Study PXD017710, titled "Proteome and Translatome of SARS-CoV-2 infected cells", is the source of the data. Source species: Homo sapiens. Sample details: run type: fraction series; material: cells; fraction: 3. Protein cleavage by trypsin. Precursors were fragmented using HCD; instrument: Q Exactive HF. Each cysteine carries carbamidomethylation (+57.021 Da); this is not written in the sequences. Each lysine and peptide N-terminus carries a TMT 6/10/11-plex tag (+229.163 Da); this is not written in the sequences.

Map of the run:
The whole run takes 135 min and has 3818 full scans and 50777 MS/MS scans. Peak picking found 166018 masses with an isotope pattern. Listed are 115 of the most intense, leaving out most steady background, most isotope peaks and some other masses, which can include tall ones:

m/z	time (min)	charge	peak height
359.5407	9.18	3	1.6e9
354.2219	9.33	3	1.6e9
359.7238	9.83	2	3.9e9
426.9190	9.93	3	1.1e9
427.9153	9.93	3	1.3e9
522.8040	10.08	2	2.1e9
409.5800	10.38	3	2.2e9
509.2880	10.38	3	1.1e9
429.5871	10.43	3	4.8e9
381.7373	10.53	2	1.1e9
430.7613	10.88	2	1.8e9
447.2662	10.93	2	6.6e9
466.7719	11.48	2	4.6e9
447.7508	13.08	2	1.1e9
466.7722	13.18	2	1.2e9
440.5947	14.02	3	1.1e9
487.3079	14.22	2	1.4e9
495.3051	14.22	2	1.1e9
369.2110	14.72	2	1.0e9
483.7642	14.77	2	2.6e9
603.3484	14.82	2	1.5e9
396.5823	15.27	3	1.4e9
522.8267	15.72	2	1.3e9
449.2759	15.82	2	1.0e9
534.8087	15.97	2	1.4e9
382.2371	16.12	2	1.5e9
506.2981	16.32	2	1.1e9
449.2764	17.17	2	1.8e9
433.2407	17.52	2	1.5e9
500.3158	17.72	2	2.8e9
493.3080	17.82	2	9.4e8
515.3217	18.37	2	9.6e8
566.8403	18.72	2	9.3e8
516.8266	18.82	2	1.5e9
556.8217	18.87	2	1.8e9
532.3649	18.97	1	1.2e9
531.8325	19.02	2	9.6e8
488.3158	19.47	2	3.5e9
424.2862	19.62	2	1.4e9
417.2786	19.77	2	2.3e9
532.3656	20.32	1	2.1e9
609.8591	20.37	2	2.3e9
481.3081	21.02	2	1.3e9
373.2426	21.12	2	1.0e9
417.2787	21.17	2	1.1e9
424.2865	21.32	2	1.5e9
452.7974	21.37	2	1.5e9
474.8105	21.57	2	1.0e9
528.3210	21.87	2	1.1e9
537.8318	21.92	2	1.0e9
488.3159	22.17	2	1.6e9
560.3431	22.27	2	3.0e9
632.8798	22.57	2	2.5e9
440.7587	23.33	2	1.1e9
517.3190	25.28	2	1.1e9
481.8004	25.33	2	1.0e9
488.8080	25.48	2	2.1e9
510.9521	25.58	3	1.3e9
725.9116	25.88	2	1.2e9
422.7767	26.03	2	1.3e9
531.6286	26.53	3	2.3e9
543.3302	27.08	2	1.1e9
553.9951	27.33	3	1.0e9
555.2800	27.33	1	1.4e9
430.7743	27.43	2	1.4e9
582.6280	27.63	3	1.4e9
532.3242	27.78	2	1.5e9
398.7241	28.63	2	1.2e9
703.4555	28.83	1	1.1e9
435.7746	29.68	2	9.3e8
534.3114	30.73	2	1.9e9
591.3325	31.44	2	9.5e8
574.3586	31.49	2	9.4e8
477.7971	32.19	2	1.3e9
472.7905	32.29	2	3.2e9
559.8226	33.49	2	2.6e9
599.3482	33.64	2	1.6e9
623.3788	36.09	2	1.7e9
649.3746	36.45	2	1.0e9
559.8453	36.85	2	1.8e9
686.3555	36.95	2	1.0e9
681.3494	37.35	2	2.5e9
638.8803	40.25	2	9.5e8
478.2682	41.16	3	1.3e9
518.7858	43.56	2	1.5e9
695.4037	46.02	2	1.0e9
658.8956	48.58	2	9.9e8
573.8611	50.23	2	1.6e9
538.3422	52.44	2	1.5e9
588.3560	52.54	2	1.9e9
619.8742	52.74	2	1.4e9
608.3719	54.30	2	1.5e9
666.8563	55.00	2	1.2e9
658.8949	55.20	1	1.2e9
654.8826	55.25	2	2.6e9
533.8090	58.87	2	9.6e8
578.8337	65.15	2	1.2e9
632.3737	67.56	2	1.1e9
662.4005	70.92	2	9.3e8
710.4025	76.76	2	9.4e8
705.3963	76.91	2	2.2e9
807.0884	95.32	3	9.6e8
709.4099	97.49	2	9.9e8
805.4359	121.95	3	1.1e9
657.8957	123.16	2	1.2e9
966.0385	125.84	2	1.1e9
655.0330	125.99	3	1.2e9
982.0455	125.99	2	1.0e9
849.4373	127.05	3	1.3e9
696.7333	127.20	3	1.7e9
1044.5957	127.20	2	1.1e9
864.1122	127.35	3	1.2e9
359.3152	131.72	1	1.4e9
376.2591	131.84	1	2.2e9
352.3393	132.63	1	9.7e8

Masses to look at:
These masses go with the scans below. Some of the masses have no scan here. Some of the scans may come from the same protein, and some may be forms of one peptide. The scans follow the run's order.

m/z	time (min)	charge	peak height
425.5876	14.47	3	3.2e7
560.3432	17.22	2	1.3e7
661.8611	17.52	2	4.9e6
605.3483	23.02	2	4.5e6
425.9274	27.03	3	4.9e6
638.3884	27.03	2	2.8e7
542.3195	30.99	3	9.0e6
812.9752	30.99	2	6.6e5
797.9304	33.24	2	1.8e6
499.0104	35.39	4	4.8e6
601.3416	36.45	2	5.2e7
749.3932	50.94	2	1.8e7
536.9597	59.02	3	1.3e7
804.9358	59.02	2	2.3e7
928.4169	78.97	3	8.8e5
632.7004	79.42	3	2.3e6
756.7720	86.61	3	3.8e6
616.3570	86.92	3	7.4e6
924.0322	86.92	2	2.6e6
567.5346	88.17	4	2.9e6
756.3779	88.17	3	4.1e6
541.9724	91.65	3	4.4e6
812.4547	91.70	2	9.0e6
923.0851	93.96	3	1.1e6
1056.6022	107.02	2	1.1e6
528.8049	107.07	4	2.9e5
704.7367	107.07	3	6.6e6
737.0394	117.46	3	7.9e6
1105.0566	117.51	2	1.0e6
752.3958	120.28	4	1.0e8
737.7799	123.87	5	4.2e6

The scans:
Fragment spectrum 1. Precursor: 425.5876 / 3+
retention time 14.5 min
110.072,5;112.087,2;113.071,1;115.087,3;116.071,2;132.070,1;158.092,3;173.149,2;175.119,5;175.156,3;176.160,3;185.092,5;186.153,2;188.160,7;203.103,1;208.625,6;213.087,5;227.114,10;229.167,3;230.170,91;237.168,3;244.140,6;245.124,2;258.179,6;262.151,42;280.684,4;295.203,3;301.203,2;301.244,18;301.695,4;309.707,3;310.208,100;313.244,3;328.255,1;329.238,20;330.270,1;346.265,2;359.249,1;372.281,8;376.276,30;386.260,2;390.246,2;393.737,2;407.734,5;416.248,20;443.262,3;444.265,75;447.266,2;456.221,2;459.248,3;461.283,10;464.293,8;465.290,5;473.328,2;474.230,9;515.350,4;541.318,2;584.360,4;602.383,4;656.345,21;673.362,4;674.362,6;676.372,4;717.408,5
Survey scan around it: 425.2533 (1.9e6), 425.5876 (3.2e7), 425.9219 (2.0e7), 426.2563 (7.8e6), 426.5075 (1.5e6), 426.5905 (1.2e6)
Marked peaks:
immonium R-NH3 112.087
internal-DP-CO 185.092
internal-DP 213.087
intact tag 230.170
internal-SR 244.140
y2-NH3++ 258.179
y3-H2O++ 301.203
a1+ 301.244
y3-NH3++ 301.695
y3++ 310.208
b1+ 329.238
y1-NH3+ 359.249
y1+ 376.276
y5-NH3++ 407.734
y5++ 416.248
b2+ 444.265
internal-PDSR 456.221
y2-NH3+ 515.350
b3+ 541.318
y3-NH3+ 602.383
b4+ 656.345
y4-NH3+ 717.408
Sequence: VDPDSRK [0.95]

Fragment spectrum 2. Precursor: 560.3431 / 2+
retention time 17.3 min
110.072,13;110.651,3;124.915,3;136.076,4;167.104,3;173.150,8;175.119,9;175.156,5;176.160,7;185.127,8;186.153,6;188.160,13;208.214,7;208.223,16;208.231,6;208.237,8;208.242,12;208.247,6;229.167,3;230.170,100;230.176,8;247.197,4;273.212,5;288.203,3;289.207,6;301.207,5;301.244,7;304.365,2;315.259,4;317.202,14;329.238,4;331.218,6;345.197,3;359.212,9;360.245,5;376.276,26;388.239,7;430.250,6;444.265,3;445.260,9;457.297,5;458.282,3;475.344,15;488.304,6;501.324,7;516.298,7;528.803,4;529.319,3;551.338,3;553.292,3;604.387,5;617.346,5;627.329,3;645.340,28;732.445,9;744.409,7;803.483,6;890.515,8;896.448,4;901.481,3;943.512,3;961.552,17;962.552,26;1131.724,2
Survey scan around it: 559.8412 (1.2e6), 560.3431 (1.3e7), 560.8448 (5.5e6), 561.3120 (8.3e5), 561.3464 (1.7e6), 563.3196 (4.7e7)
Marked peaks:
intact tag 230.170
a1+ 289.207
b1+ 317.202
a2+ 360.245
y1+ 376.276
b2+ 388.239
b3+ 445.260
y2+ 475.344
a4+ 488.304
b4+ 516.298
precursor-H2O++ 551.338
y3+ 604.387
a5+ 617.346
b5-H2O+ 627.329
b5+ 645.340
y5+ 732.445
b6+ 744.409
y6+ 803.483
Sequence: SAGAEVK [0.99]

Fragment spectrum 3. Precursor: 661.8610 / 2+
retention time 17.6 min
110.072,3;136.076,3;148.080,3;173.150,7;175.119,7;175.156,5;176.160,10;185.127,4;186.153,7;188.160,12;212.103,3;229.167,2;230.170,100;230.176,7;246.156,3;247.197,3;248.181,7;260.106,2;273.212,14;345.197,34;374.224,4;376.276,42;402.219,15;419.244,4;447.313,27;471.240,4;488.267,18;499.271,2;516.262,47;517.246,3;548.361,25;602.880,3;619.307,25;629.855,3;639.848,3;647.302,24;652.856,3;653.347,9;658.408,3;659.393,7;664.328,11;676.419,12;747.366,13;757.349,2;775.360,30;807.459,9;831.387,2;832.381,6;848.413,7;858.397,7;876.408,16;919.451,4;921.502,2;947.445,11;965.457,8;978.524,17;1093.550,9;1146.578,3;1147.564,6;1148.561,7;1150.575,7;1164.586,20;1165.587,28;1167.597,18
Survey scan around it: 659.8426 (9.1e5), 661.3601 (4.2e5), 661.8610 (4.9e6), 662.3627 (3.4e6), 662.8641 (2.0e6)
Marked peaks:
intact tag 230.170
internal-MQ 260.106
b1+ 345.197
a2+ 374.224
y1+ 376.276
b2+ 402.219
y2+ 447.313
a3+ 488.267
b3+ 516.262
y3+ 548.361
a4+ 619.307
b4+ 647.302
precursor-H2O++ 652.856
precursor-NH3++ 653.347
y4-H2O+ 658.408
y4-NH3+ 659.393
y4+ 676.419
a5+ 747.366
b5-H2O+ 757.349
b5+ 775.360
y5+ 807.459
a6+ 848.413
b6-H2O+ 858.397
b6+ 876.408
a7+ 919.451
y6+ 921.502
b7+ 947.445
y7+ 978.524
Sequence: DGNMQTAK [0.99]

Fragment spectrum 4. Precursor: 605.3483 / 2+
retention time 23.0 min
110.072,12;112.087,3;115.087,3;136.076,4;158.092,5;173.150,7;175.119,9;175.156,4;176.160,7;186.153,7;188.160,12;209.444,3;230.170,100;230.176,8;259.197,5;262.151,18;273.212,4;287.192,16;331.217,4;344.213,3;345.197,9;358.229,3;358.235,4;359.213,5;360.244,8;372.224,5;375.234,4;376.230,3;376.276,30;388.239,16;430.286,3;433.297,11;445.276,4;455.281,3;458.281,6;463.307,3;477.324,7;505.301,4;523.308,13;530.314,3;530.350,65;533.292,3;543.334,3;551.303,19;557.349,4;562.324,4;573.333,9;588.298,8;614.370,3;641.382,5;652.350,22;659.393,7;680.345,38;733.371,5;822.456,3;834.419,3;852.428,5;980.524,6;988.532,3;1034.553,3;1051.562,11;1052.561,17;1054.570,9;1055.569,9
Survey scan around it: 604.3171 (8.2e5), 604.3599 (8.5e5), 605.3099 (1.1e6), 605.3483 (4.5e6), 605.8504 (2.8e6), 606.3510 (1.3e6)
Marked peaks:
immonium Y 136.076
intact tag 230.170
a1+ 259.197
b1+ 287.192
a2+ 360.244
y1+ 376.276
b2+ 388.239
y2+ 433.297
a3+ 523.308
y3+ 530.350
b3-H2O+ 533.292
b3+ 551.303
y4-H2O+ 641.382
a4+ 652.350
y4+ 659.393
b4+ 680.345
y5+ 822.456
b6+ 834.419
Sequence: GTYEPGK [0.99]

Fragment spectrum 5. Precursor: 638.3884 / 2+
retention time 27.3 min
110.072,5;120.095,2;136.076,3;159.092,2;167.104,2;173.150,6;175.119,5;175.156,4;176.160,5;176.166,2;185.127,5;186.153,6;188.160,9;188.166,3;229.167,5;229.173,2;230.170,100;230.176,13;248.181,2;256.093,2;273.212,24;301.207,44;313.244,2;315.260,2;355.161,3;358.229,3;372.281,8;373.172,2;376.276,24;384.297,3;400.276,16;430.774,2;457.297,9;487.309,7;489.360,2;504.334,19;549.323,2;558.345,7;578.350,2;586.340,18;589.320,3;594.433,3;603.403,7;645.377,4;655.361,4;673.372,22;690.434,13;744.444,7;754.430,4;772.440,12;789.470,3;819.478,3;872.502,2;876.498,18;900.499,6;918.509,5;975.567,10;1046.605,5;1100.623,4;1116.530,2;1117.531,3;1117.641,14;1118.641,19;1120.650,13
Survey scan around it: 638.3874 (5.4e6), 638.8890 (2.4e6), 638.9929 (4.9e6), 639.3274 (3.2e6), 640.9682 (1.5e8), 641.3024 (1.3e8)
Marked peaks:
intact tag 230.170
a1+ 273.212
b1+ 301.207
a2+ 372.281
internal-VGES 373.172
y1+ 376.276
b2+ 400.276
b3+ 457.297
y2-NH3+ 487.309
y2+ 504.334
a4+ 558.345
b4+ 586.340
y3+ 603.403
a5+ 645.377
b5-H2O+ 655.361
b5+ 673.372
y4+ 690.434
a6+ 744.444
b6-H2O+ 754.430
b6+ 772.440
y5+ 819.478
a7+ 872.502
y6+ 876.498
b7+ 900.499
y7+ 975.567
Sequence: AVGESVQK [0.99]

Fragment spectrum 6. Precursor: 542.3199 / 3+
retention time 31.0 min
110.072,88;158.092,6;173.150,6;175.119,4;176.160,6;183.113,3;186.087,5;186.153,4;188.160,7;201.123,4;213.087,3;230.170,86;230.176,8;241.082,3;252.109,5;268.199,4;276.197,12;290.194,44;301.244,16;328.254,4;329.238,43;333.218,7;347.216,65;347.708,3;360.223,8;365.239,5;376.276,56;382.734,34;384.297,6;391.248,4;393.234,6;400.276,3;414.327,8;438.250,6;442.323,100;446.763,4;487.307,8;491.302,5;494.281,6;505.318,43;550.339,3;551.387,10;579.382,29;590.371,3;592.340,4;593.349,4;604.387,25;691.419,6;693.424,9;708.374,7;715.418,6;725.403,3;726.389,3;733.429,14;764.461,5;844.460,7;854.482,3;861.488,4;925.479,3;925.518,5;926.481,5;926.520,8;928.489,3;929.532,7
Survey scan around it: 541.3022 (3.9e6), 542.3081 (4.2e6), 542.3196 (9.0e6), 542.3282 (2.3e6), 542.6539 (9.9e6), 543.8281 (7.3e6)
Marked peaks:
immonium H 110.072
internal-NA-CO 158.092
internal-NA 186.087
intact tag 230.170
internal-HN 252.109
b3++ 290.194
a1+ 301.244
b1+ 329.238
b4++ 347.216
y1+ 376.276
b5++ 382.734
a2+ 414.327
b6-NH3++ 438.250
b2+ 442.323
b6++ 446.763
y2-H2O+ 487.307
y2+ 505.318
a3+ 551.387
b3+ 579.382
y3+ 604.387
b4+ 693.424
y4-H2O+ 715.418
y4+ 733.429
b5+ 764.461
y5-NH3+ 844.460
y5+ 861.488
Sequence: VLHNAQEVEK [0.99]

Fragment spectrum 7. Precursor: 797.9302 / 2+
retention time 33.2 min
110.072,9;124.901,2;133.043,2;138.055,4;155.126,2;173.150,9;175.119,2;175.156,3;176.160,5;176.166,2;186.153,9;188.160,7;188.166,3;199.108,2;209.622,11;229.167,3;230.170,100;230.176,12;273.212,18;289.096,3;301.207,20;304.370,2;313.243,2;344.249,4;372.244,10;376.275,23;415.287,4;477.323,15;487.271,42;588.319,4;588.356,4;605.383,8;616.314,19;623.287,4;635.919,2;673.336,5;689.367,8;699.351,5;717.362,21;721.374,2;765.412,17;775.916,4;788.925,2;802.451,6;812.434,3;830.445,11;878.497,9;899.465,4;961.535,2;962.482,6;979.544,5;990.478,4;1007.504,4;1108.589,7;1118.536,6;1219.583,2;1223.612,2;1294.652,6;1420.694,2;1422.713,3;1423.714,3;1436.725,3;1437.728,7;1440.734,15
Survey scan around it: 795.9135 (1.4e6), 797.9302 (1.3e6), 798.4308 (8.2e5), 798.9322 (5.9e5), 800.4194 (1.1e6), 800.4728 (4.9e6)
Marked peaks:
immonium C(cam) 133.043
intact tag 230.170
a1+ 273.212
internal-CQ 289.096
b1+ 301.207
a2+ 344.249
b2+ 372.244
y1+ 376.275
y2+ 477.323
b3+ 487.271
a4+ 588.319
y3-NH3+ 588.356
y3+ 605.383
b4+ 616.314
a5+ 689.367
b5-H2O+ 699.351
b5+ 717.362
y4+ 765.412
precursor-H2O++ 788.925
a6+ 802.451
b6-H2O+ 812.434
b6+ 830.445
y5+ 878.497
y6-H2O+ 961.535
a7+ 962.482
y6+ 979.544
b7+ 990.478
y7+ 1108.589
b8+ 1118.536
b9+ 1219.583
y8+ 1223.612
y9+ 1294.652
Sequence: AADETLCQTK [0.99]

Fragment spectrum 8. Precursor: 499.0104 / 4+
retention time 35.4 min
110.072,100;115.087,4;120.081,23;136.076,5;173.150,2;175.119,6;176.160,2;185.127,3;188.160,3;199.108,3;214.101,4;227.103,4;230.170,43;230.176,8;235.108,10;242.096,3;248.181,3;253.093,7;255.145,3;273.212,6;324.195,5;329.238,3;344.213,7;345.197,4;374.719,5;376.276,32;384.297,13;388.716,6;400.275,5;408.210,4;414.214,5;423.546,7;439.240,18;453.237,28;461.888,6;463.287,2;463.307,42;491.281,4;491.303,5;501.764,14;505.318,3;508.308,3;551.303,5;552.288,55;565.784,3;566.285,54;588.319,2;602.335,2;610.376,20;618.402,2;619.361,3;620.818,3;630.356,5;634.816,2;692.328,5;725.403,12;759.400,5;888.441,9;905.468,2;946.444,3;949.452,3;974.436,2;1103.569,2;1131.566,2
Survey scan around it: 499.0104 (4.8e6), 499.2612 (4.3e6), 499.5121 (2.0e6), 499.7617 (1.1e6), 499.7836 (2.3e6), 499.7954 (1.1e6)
Marked peaks:
immonium H 110.072
immonium F 120.081
internal-EP-CO 199.108
internal-EP 227.103
intact tag 230.170
internal-FS 235.108
internal-HD 253.093
b3++ 324.195
b1+ 344.213
y1+ 376.276
b4++ 388.716
b8+++ 423.546
b5++ 453.237
b9+++ 461.888
a2+ 463.287
y2+ 463.307
b2+ 491.281
b6++ 501.764
b7++ 566.285
y3+ 610.376
b3-NH3+ 630.356
b8++ 634.816
b9++ 692.328
y4+ 725.403
b4-NH3+ 759.400
b5-NH3+ 888.441
b5+ 905.468
a7+ 1103.569
b7+ 1131.566
Sequence: NFREEPEHDFSK [0.99]

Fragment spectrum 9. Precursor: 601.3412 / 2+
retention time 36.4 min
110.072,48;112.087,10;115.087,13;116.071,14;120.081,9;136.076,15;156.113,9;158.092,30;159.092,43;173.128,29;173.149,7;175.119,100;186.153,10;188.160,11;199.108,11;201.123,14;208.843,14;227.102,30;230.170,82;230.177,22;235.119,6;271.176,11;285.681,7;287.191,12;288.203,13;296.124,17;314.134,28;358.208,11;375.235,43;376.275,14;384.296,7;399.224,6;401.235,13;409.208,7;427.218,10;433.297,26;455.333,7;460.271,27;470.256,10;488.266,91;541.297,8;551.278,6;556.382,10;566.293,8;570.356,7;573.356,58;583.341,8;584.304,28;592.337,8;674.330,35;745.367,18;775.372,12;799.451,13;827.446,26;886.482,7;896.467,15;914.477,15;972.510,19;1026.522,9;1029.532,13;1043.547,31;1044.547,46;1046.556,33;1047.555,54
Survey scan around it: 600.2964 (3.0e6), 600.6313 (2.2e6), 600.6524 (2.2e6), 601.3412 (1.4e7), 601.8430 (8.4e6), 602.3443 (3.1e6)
Marked peaks:
immonium R-NH3 112.087
y1-NH3+ 158.092
y1+ 175.119
intact tag 230.170
y2-NH3+ 271.176
b1+ 287.191
y2+ 288.203
internal-PES-H2O 296.124
internal-PES 314.134
y3-NH3+ 358.208
y3+ 375.235
b3+ 401.235
internal-SLPE 427.218
a4+ 460.271
b4-H2O+ 470.256
b4+ 488.266
b5-H2O+ 583.341
y5-NH3+ 584.304
precursor-H2O++ 592.337
a7+ 799.451
b7+ 827.446
a8+ 886.482
b8-H2O+ 896.467
b8+ 914.477
Sequence: GGGSLPESLR [0.99]

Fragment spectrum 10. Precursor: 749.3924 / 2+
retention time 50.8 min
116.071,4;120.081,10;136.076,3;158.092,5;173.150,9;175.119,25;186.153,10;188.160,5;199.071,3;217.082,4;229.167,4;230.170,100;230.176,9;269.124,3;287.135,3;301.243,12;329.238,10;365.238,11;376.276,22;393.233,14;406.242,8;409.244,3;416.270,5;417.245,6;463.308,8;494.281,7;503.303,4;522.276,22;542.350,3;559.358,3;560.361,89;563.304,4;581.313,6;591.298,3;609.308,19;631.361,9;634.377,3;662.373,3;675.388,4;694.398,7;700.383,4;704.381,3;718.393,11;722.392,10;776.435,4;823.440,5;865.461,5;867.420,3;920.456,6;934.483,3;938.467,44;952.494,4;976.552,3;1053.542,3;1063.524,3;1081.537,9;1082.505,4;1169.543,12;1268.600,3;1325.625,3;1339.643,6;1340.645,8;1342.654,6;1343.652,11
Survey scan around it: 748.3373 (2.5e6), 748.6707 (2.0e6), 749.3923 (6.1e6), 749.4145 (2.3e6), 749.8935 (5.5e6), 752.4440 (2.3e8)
Marked peaks:
immonium F 120.081
y1-NH3+ 158.092
y1+ 175.119
intact tag 230.170
y2-NH3+ 287.135
a1+ 301.243
b1+ 329.238
b2+ 416.270
y3+ 417.245
b3+ 503.303
b4+ 631.361
b5-H2O+ 700.383
b5+ 718.393
b6+ 865.461
y7+ 867.420
b7-H2O+ 934.483
b7+ 952.494
a8+ 1053.542
b8-H2O+ 1063.524
b8+ 1081.537
y9+ 1082.505
y10+ 1169.543
Sequence: VSSQSFSEIER [0.99]
Looks chimeric with: YESLTDPSK (2+), giving y1+ 376.276, y2+ 463.308, b2+ 522.276, y3+ 560.361, b3+ 609.308, y4+ 675.388, b4+ 722.392, y5+ 776.435, b5+ 823.440, b6+ 938.467, y7+ 976.552

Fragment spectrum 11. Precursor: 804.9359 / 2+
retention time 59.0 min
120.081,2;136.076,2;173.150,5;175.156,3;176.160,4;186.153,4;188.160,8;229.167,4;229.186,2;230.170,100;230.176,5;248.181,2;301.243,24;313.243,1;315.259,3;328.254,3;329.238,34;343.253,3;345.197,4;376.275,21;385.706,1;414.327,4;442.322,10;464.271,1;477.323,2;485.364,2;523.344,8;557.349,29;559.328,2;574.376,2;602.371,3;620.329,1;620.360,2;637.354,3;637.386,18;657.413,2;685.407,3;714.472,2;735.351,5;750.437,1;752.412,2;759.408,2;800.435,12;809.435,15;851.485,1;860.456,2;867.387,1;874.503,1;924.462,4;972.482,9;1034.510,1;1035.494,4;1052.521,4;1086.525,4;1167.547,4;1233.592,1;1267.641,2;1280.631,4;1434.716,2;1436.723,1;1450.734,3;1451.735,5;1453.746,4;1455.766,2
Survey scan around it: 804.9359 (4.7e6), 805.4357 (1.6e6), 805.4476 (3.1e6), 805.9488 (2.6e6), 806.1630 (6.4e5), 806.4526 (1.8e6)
Marked peaks:
immonium F 120.081
intact tag 230.170
a1+ 301.243
b1+ 329.238
y1+ 376.275
a2+ 414.327
b2+ 442.322
y2+ 523.344
b3+ 557.349
y3-NH3+ 620.360
y3+ 637.386
a4+ 657.413
b4+ 685.407
y4+ 752.412
b5+ 800.435
y5+ 809.435
y6+ 924.462
b7+ 972.482
y7-H2O+ 1034.510
y7-NH3+ 1035.494
y7+ 1052.521
b8+ 1086.525
y8+ 1167.547
b9+ 1233.592
y9+ 1280.631
Sequence: VIDQDGDNFK [0.99]
Looks chimeric with: ISEAETLCTK (2+), giving y2+ 477.323, b3+ 559.328, y3+ 637.354, y4+ 750.437, b5+ 759.408, y5+ 851.485, b6+ 860.456, y9+ 1267.641

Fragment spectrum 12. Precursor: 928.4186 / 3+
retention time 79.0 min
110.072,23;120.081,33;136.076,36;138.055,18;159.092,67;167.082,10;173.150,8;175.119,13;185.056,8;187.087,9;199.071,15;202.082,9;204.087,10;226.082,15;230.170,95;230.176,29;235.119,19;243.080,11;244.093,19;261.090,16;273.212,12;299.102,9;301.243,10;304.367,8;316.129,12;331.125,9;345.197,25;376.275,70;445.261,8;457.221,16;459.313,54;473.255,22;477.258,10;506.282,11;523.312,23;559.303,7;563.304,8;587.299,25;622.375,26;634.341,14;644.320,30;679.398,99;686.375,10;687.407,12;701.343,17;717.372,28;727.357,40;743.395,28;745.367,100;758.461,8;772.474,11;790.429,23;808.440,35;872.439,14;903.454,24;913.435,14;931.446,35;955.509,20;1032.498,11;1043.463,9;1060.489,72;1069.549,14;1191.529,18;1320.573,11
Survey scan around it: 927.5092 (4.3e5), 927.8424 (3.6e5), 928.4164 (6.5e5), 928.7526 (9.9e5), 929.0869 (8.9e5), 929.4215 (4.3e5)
Marked peaks:
immonium F 120.081
immonium Y 136.076
immonium W 159.092
internal-SN 202.082
internal-NE-H2O 226.082
intact tag 230.170
internal-EM-H2O 243.080
internal-NE 244.093
internal-EM 261.090
internal-WE 316.129
internal-ESN 331.125
b1+ 345.197
y1+ 376.275
a2+ 445.261
y2-CH4SO+ 459.313
b2+ 473.255
y2-NH3+ 506.282
y2+ 523.312
a3+ 559.303
b3+ 587.299
y3-CH4SO+ 622.375
b4+ 644.320
y4-CH4SO+ 679.398
y3+ 686.375
a5+ 717.372
b5-H2O+ 727.357
y4+ 743.395
b5+ 745.367
y5-CH4SO+ 808.440
y5+ 872.439
a6+ 903.454
b6-H2O+ 913.435
b6+ 931.446
y6-CH4SO+ 955.509
a7+ 1032.498
b7-NH3+ 1043.463
b7+ 1060.489
y7-CH4SO+ 1069.549
b8+ 1191.529
b9+ 1320.573
Sequence: DQNGTWEMESNENFEGYM(+15.99)K [0.99]

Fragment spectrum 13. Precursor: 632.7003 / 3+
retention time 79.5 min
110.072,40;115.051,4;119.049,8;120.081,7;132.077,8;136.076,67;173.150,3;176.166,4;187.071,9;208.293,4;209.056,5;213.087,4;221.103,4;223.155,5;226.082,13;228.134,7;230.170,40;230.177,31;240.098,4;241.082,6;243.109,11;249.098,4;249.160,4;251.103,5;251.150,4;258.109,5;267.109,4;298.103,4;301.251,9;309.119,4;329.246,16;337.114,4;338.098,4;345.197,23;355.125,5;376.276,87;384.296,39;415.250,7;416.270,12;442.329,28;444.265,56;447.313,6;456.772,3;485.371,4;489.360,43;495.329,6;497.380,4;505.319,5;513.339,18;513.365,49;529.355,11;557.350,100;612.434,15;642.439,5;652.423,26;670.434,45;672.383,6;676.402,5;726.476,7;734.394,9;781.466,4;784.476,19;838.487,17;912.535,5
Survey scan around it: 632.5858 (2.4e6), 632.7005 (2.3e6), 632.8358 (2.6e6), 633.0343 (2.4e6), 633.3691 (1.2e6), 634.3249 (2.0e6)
Marked peaks: -
Sequence: no peptide assigned

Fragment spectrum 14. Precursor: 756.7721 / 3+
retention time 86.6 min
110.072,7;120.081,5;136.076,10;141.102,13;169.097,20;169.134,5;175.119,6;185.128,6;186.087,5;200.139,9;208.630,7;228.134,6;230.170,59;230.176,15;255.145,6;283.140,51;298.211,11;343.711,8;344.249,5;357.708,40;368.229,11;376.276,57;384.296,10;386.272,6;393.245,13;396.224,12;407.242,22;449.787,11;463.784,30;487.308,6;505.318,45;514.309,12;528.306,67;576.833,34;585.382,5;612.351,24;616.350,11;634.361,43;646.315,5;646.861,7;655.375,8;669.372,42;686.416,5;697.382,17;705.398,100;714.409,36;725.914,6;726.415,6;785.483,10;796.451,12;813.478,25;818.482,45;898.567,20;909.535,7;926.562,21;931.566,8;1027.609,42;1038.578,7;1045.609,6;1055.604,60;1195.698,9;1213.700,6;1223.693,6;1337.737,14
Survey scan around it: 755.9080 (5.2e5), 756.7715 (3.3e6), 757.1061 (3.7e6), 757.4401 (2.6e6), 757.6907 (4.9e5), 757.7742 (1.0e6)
Marked peaks:
internal-PA-CO 141.102
internal-PA 169.097
internal-LA 185.128
internal-AN 186.087
internal-NL-CO 200.139
internal-NL 228.134
intact tag 230.170
internal-PAN 283.140
internal-LLA 298.211
b5++ 357.708
y1+ 376.276
b1+ 386.272
internal-PANL 396.224
b6++ 407.242
b7++ 463.784
y2-H2O+ 487.308
y2+ 505.318
b8++ 528.306
b9++ 576.833
b10++ 612.351
y3-H2O+ 616.350
y3+ 634.361
b11++ 669.372
a5+ 686.416
b5-NH3+ 697.382
y4+ 705.398
b5+ 714.409
b12++ 725.914
b12++ iso1 726.415
a6+ 785.483
b6-NH3+ 796.451
b6+ 813.478
y5+ 818.482
a7+ 898.567
b7-NH3+ 909.535
b7+ 926.562
y6+ 931.566
a8+ 1027.609
b8-NH3+ 1038.578
y7+ 1045.609
b8+ 1055.604
y9-H2O+ 1195.698
y9+ 1213.700
b10+ 1223.693
b11+ 1337.737
Sequence: RAAGEVLEPANLLAEEK [0.99]

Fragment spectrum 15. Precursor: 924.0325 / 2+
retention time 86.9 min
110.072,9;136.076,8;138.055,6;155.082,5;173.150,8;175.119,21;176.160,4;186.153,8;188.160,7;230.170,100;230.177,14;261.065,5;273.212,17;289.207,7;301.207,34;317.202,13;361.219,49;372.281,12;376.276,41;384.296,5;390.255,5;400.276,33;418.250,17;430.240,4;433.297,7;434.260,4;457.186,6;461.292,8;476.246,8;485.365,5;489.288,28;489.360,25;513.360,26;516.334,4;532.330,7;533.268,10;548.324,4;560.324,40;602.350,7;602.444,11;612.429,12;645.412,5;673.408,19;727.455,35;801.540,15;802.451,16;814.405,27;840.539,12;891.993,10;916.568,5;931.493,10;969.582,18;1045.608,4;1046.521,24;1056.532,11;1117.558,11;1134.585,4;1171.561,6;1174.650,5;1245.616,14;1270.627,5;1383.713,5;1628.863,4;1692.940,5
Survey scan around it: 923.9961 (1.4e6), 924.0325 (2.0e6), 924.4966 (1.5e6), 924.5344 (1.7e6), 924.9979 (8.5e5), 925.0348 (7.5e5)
Marked peaks:
intact tag 230.170
a1+ 289.207
b1+ 317.202
y1+ 376.276
a2+ 390.255
b2+ 418.250
a3+ 461.292
b3+ 489.288
y2+ 489.360
a4+ 532.330
b4+ 560.324
y3+ 602.444
a5+ 645.412
b5+ 673.408
y5+ 801.540
b6+ 802.451
y6+ 916.568
b7+ 931.493
y7+ 1045.608
b8+ 1046.521
b9+ 1117.558
y8+ 1174.650
b10+ 1245.616
Sequence: STAALEEDAQILK [0.99]
Looks chimeric with: AVLVDLEPGTM(+15.99)DSVR (2+), giving y1+ 175.119, y3+ 361.219, b2+ 400.276, y4+ 476.246, b3+ 513.360, b4+ 612.429, b5+ 727.455, b6+ 840.539, b7+ 969.582

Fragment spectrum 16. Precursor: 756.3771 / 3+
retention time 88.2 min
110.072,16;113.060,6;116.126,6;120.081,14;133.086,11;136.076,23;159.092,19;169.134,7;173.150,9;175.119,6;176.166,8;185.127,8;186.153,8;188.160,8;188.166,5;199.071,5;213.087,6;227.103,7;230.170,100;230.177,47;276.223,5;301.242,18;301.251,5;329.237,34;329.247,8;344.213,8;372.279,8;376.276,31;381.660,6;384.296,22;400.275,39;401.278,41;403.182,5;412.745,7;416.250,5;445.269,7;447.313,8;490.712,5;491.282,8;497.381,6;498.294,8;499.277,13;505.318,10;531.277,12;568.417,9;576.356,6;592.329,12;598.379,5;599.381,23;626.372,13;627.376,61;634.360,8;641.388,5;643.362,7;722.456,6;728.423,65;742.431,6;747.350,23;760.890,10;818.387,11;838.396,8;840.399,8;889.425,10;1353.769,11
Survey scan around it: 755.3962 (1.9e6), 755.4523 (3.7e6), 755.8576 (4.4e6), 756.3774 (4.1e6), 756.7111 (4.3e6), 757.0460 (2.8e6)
Marked peaks:
immonium W 159.092
intact tag 230.170
y1+ 376.276
b1+ 416.250
y5++ 445.269
y2+ 505.318
b2+ 531.277
y3+ 634.360
b4+ 747.350
y11++ 760.890
b5+ 818.387
b6+ 889.425
Sequence: WDTDAAWGMDRVEEK [0.99]

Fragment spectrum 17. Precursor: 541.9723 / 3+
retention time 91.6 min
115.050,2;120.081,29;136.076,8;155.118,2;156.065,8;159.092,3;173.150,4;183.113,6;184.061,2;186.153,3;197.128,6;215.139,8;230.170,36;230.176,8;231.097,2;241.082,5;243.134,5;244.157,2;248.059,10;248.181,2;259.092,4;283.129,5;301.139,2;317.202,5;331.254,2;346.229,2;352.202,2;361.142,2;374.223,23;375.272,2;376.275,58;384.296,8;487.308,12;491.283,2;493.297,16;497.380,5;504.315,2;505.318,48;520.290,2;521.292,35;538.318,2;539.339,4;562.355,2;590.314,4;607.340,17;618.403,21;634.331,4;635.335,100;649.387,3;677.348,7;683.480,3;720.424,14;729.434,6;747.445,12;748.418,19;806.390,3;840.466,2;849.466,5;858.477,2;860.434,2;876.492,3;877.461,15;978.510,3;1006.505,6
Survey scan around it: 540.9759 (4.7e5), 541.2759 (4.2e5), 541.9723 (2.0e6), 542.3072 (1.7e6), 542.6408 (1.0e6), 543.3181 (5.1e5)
Marked peaks:
immonium F 120.081
internal-LE-CO 215.139
intact tag 230.170
internal-EE-CO 231.097
internal-EE-H2O 241.082
internal-LE 243.134
y2-H2O++ 244.157
internal-EE 259.092
b1+ 317.202
a2+ 346.229
b2+ 374.223
y1+ 376.275
y2-H2O+ 487.308
a3+ 493.297
y2+ 505.318
b3+ 521.292
a4+ 607.340
y3+ 618.403
b4+ 635.335
a5+ 720.424
y4-H2O+ 729.434
y4+ 747.445
b5+ 748.418
a6+ 849.466
y5-H2O+ 858.477
b6-NH3+ 860.434
y5+ 876.492
b6+ 877.461
a7+ 978.510
b7+ 1006.505
Sequence: SGFNLEELEK [0.99]

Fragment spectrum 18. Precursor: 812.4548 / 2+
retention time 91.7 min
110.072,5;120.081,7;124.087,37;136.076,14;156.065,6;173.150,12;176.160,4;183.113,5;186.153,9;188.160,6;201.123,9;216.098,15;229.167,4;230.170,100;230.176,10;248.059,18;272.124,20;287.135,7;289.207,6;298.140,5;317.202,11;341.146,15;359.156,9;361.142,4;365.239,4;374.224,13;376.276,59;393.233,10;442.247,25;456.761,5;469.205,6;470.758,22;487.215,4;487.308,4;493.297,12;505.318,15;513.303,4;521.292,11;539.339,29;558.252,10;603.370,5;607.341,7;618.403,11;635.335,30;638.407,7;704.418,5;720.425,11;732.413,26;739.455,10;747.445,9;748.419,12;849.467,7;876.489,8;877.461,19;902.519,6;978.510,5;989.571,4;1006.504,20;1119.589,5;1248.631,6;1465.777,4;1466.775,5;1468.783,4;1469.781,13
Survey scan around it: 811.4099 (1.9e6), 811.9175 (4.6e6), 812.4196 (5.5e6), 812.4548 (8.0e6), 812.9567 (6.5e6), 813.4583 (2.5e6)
The same neutral mass as scan 17, at another charge and at about the same time. Recurring here: that scan's b5+, b6+, b7+, y1+, y2+, y3+, y4+ and y5+.
Marked peaks:
immonium F 120.081
intact tag 230.170
a1+ 289.207
b1+ 317.202
b2+ 374.224
y1+ 376.276
y2-H2O+ 487.308
a3+ 493.297
y2+ 505.318
b3+ 521.292
a4+ 607.341
y3+ 618.403
b4+ 635.335
a5+ 720.425
y4+ 747.445
b5+ 748.419
a6+ 849.467
y5+ 876.489
b6+ 877.461
a7+ 978.510
y6+ 989.571
b7+ 1006.504
b8+ 1119.589
b9+ 1248.631
Sequence: SGFNLEELEK [0.99]

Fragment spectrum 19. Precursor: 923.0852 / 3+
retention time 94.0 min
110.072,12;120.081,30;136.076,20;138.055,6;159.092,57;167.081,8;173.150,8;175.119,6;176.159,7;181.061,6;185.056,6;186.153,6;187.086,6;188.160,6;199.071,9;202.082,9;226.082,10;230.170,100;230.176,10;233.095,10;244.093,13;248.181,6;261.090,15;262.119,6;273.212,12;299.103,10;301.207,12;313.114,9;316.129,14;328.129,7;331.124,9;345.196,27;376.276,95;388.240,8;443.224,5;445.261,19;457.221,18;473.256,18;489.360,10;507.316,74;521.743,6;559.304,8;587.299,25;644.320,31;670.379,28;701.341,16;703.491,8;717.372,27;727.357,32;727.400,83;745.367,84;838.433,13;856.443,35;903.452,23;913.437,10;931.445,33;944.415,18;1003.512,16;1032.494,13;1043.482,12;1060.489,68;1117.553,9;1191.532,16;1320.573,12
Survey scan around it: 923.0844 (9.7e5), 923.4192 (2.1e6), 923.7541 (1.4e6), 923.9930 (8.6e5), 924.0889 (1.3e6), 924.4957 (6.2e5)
Compared with scan 12, the neutral mass is about 16.00 Da lighter. Shared peaks include scan 12's b3+, b4+, b5+, b6+, b7+, b8+, b9+ and y1+. Shifted by that mass: that scan's y2+ to 507.316, y3+ to 670.379, y4+ to 727.400, y5+ to 856.443.
Marked peaks:
immonium F 120.081
immonium Y 136.076
immonium W 159.092
internal-SN 202.082
internal-NE-H2O 226.082
intact tag 230.170
internal-EM-CO 233.095
internal-NE 244.093
internal-EM 261.090
internal-NF 262.119
internal-ESN-H2O 313.114
internal-WE 316.129
internal-ESN 331.124
b1+ 345.196
y1+ 376.276
a2+ 445.261
b2+ 473.256
y2+ 507.316
a3+ 559.304
b3+ 587.299
b4+ 644.320
y3+ 670.379
a5+ 717.372
b5-H2O+ 727.357
y4+ 727.400
b5+ 745.367
y5-H2O+ 838.433
y5+ 856.443
a6+ 903.452
b6-H2O+ 913.437
b6+ 931.445
y6+ 1003.512
a7+ 1032.494
b7+ 1060.489
y7+ 1117.553
b8+ 1191.532
b9+ 1320.573
Sequence: DQNGTWEMESNENFEGYMK [0.99]

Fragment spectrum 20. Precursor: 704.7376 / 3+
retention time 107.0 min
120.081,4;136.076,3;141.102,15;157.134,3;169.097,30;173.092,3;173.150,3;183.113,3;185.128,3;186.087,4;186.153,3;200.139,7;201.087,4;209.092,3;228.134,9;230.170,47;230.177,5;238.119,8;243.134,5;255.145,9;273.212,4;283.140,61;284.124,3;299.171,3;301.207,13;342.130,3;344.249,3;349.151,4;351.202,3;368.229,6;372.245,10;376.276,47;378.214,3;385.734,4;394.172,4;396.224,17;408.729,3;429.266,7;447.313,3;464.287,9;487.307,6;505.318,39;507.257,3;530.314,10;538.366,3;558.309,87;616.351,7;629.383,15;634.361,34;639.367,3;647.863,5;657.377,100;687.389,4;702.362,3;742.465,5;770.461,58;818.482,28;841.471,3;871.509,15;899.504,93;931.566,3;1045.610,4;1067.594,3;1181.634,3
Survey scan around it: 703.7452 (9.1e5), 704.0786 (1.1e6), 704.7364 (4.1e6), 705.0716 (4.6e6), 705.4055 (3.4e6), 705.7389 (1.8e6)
Relative to scan 14, this peptide measures about 156.10 Da lighter. Shared peaks include that scan's y1+, y2+, y3+, y5+, y6+ and y7+. Moved by the same mass: that scan's b5+ to 558.309 (b4+ here), b6+ to 657.377 (b5+ here), b7+ to 770.461 (b6+ here), b8+ to 899.504 (b7+ here), b10+ to 1067.594 (b9+ here).
Marked peaks:
internal-PA-CO 141.102
internal-LA-CO 157.134
internal-PA 169.097
internal-AE-CO 173.092
internal-LA 185.128
internal-AN 186.087
internal-NL-CO 200.139
internal-AE 201.087
internal-NL 228.134
intact tag 230.170
internal-LE 243.134
a1+ 273.212
internal-PAN 283.140
internal-ANL 299.171
b1+ 301.207
a2+ 344.249
b2+ 372.245
y1+ 376.276
internal-PANL 396.224
b3+ 429.266
y2-H2O+ 487.307
y2+ 505.318
a4+ 530.314
b4+ 558.309
y3-H2O+ 616.351
a5+ 629.383
y3+ 634.361
b5-H2O+ 639.367
b5+ 657.377
y4-H2O+ 687.389
a6+ 742.465
b6+ 770.461
y5+ 818.482
a7+ 871.509
b7+ 899.504
y6+ 931.566
y7+ 1045.610
b9+ 1067.594
b10+ 1181.634
Sequence: AAGEVLEPANLLAEEK [0.99]

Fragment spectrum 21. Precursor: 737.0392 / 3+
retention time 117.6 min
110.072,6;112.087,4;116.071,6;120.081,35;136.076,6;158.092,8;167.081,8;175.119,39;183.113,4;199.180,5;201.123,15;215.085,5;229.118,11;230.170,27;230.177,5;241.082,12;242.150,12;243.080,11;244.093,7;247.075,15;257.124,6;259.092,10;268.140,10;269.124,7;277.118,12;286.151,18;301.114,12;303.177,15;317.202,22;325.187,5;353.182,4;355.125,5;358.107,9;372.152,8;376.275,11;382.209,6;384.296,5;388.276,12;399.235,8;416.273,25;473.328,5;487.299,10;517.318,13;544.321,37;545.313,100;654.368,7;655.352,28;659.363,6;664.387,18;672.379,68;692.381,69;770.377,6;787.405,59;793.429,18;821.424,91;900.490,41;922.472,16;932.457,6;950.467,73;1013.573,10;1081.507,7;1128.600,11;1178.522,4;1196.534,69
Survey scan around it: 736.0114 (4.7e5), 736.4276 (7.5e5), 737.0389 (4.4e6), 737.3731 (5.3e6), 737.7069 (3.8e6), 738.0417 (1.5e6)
Marked peaks:
immonium R-NH3 112.087
immonium F 120.081
y1-NH3+ 158.092
y1+ 175.119
internal-VE-CO 201.123
internal-VE 229.118
intact tag 230.170
internal-EE-H2O 241.082
internal-LQ 242.150
internal-DQ 244.093
internal-MD 247.075
internal-QGA 257.124
internal-EE 259.092
internal-EF 277.118
y2-NH3+ 286.151
internal-DQG 301.114
y2+ 303.177
b1+ 317.202
internal-DQGA 372.152
a2+ 388.276
y3-NH3+ 399.235
b2+ 416.273
y4+ 487.299
a3+ 517.318
y5+ 544.321
b3+ 545.313
y6-NH3+ 655.352
a4+ 664.387
y6+ 672.379
b4+ 692.381
y7-NH3+ 770.377
y7+ 787.405
a5+ 793.429
b5+ 821.424
y8+ 900.490
a6+ 922.472
b6-H2O+ 932.457
b6+ 950.467
y9+ 1013.573
b7+ 1081.507
y10+ 1128.600
b8-H2O+ 1178.522
b8+ 1196.534
Sequence: SVEFEEMDILDQGALQR [0.99]

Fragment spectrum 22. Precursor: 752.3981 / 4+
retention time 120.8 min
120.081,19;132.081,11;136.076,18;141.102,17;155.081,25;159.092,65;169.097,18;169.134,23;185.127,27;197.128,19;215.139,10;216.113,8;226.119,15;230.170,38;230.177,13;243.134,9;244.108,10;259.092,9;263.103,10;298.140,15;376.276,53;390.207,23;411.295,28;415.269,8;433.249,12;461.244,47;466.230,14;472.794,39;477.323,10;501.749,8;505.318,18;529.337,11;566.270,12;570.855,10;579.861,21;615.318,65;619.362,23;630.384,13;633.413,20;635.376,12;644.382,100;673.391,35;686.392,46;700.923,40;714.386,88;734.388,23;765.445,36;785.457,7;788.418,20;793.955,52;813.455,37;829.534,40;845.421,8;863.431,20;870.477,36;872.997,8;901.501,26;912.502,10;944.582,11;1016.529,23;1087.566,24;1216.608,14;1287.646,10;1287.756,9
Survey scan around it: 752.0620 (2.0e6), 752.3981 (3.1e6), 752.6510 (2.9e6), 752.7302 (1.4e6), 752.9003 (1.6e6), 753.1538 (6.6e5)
Marked peaks:
immonium W 159.092
intact tag 230.170
y1+ 376.276
b4++ 472.794
y2+ 505.318
b5++ 529.337
b6-H2O++ 570.855
b6++ 579.861
y3+ 619.362
b7-H2O++ 635.376
b7++ 644.382
b8++ 700.923
y4+ 734.388
b9++ 765.445
b10++ 793.955
y5-H2O+ 845.421
y5+ 863.431
b4+ 944.582
b7+ 1287.756
Sequence: KIEDLTELEGWEELEDNEK [0.99]

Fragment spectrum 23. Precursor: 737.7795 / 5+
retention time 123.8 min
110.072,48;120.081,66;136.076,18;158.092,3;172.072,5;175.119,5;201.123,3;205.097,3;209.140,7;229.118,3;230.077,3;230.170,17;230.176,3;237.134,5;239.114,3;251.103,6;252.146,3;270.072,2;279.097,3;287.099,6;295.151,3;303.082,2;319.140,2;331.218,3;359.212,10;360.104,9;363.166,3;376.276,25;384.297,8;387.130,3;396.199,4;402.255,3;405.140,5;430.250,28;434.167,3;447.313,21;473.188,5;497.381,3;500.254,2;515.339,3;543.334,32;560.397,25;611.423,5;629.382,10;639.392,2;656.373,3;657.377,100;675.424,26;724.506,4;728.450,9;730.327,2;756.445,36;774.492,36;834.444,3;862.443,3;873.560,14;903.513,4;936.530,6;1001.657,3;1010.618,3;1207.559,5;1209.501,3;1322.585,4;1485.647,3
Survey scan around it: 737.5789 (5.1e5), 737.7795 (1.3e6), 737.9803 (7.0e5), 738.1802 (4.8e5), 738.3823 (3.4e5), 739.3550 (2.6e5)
Marked peaks:
immonium H 110.072
immonium F 120.081
immonium Y 136.076
internal-GN 172.072
internal-DL-CO 201.123
internal-FG 205.097
internal-HV-CO 209.140
internal-DL 229.118
internal-ND 230.077
intact tag 230.170
internal-HV 237.134
internal-DY-CO 251.103
internal-DY 279.097
internal-GND 287.099
internal-FGN 319.140
a1+ 331.218
b1+ 359.212
y1+ 376.276
a2+ 402.255
b2+ 430.250
internal-FGND 434.167
y2+ 447.313
a3+ 515.339
b3+ 543.334
y3+ 560.397
a4+ 629.382
b4+ 657.377
y4+ 675.424
a5+ 728.450
b5+ 756.445
y5+ 774.492
y6+ 873.560
b6+ 903.513
y15++ 936.530
y7+ 1010.618
Sequence: EALNVFGNDYDTEDGTGVRDYIHVVDLAK with an M+1 precursor [0.98]

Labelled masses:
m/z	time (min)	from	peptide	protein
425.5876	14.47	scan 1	VDPDSRK	LPCAT2
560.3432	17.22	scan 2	SAGAEVK	TACC1
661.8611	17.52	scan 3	DGNMQTAK	LIG3
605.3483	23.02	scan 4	GTYEPGK	LIG3
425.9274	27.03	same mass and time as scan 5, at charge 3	AVGESVQK	GALE
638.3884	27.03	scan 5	AVGESVQK	GALE
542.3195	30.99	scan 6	VLHNAQEVEK	LIG3
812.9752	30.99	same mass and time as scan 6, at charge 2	VLHNAQEVEK	LIG3
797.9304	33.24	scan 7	AADETLCQTK	LIG3
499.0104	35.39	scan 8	NFREEPEHDFSK	TACC1
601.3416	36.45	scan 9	GGGSLPESLR	GALE
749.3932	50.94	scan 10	VSSQSFSEIER	ARFGAP2
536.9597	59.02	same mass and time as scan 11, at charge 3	VIDQDGDNFK	RBP2
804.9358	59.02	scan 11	VIDQDGDNFK	RBP2
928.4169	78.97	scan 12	DQNGTWEMESNENFEGYM(+15.99)K	RBP2
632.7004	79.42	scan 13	unlabelled	-
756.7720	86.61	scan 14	RAAGEVLEPANLLAEEK	ATP6V1D
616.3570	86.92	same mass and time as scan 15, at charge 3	STAALEEDAQILK	ARHGEF7 (or a close relative)
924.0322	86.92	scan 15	STAALEEDAQILK	ARHGEF7 (or a close relative)
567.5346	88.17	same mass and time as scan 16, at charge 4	WDTDAAWGMDRVEEK	ARFGAP2
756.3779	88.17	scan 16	WDTDAAWGMDRVEEK	ARFGAP2
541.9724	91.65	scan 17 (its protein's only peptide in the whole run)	SGFNLEELEK	GNL3 (rests on one peptide)
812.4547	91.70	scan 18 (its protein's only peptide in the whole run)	SGFNLEELEK	GNL3 (rests on one peptide)
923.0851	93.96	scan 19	DQNGTWEMESNENFEGYMK	RBP2
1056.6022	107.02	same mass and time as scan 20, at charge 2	AAGEVLEPANLLAEEK	ATP6V1D
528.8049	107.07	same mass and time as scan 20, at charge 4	AAGEVLEPANLLAEEK	ATP6V1D
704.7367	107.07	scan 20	AAGEVLEPANLLAEEK	ATP6V1D
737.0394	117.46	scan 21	SVEFEEMDILDQGALQR	GALE
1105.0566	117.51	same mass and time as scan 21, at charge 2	SVEFEEMDILDQGALQR	GALE
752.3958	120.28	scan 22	KIEDLTELEGWEELEDNEK	LIG3
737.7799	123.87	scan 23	EALNVFGNDYDTEDGTGVRDYIHVVDLAK with an M+1 precursor	GALE

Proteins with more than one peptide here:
- Scans 2 and 8: 2 peptides of Transforming acidic coiled-coil-containing protein 1 (TACC1, O75410). These scans cover residues 134-145 and 518-524 of its 805 residues.
- Scans 3, 4, 6, 7 and 22: 5 peptides of DNA ligase 3 (LIG3, P49916). These scans cover residues 156-174, 454-463, 664-670, 891-898 and 923-932 of its 1009 residues.
- Scans 5, 9, 21 and 23: 4 peptides of UDP-glucose 4-epimerase (GALE, Q14376). These scans cover residues 41-50, 59-75, 93-100 and 221-249 of its 348 residues.
- Scans 10 and 16: 2 peptides of ADP-ribosylation factor GTPase-activating protein 2 (ARFGAP2, Q8N6H7). These scans cover residues 236-246 and 373-387 of its 521 residues.
- Scans 11, 12 and 19: 2 peptides of Retinol-binding protein 2 (RBP2, P50120). These scans cover residues 4-22 and 42-51 of its 134 residues.
- Scans 14 and 20: 2 peptides of V-type proton ATPase subunit D (ATP6V1D, Q9Y5K8). These scans cover residues 224-240 of its 247 residues.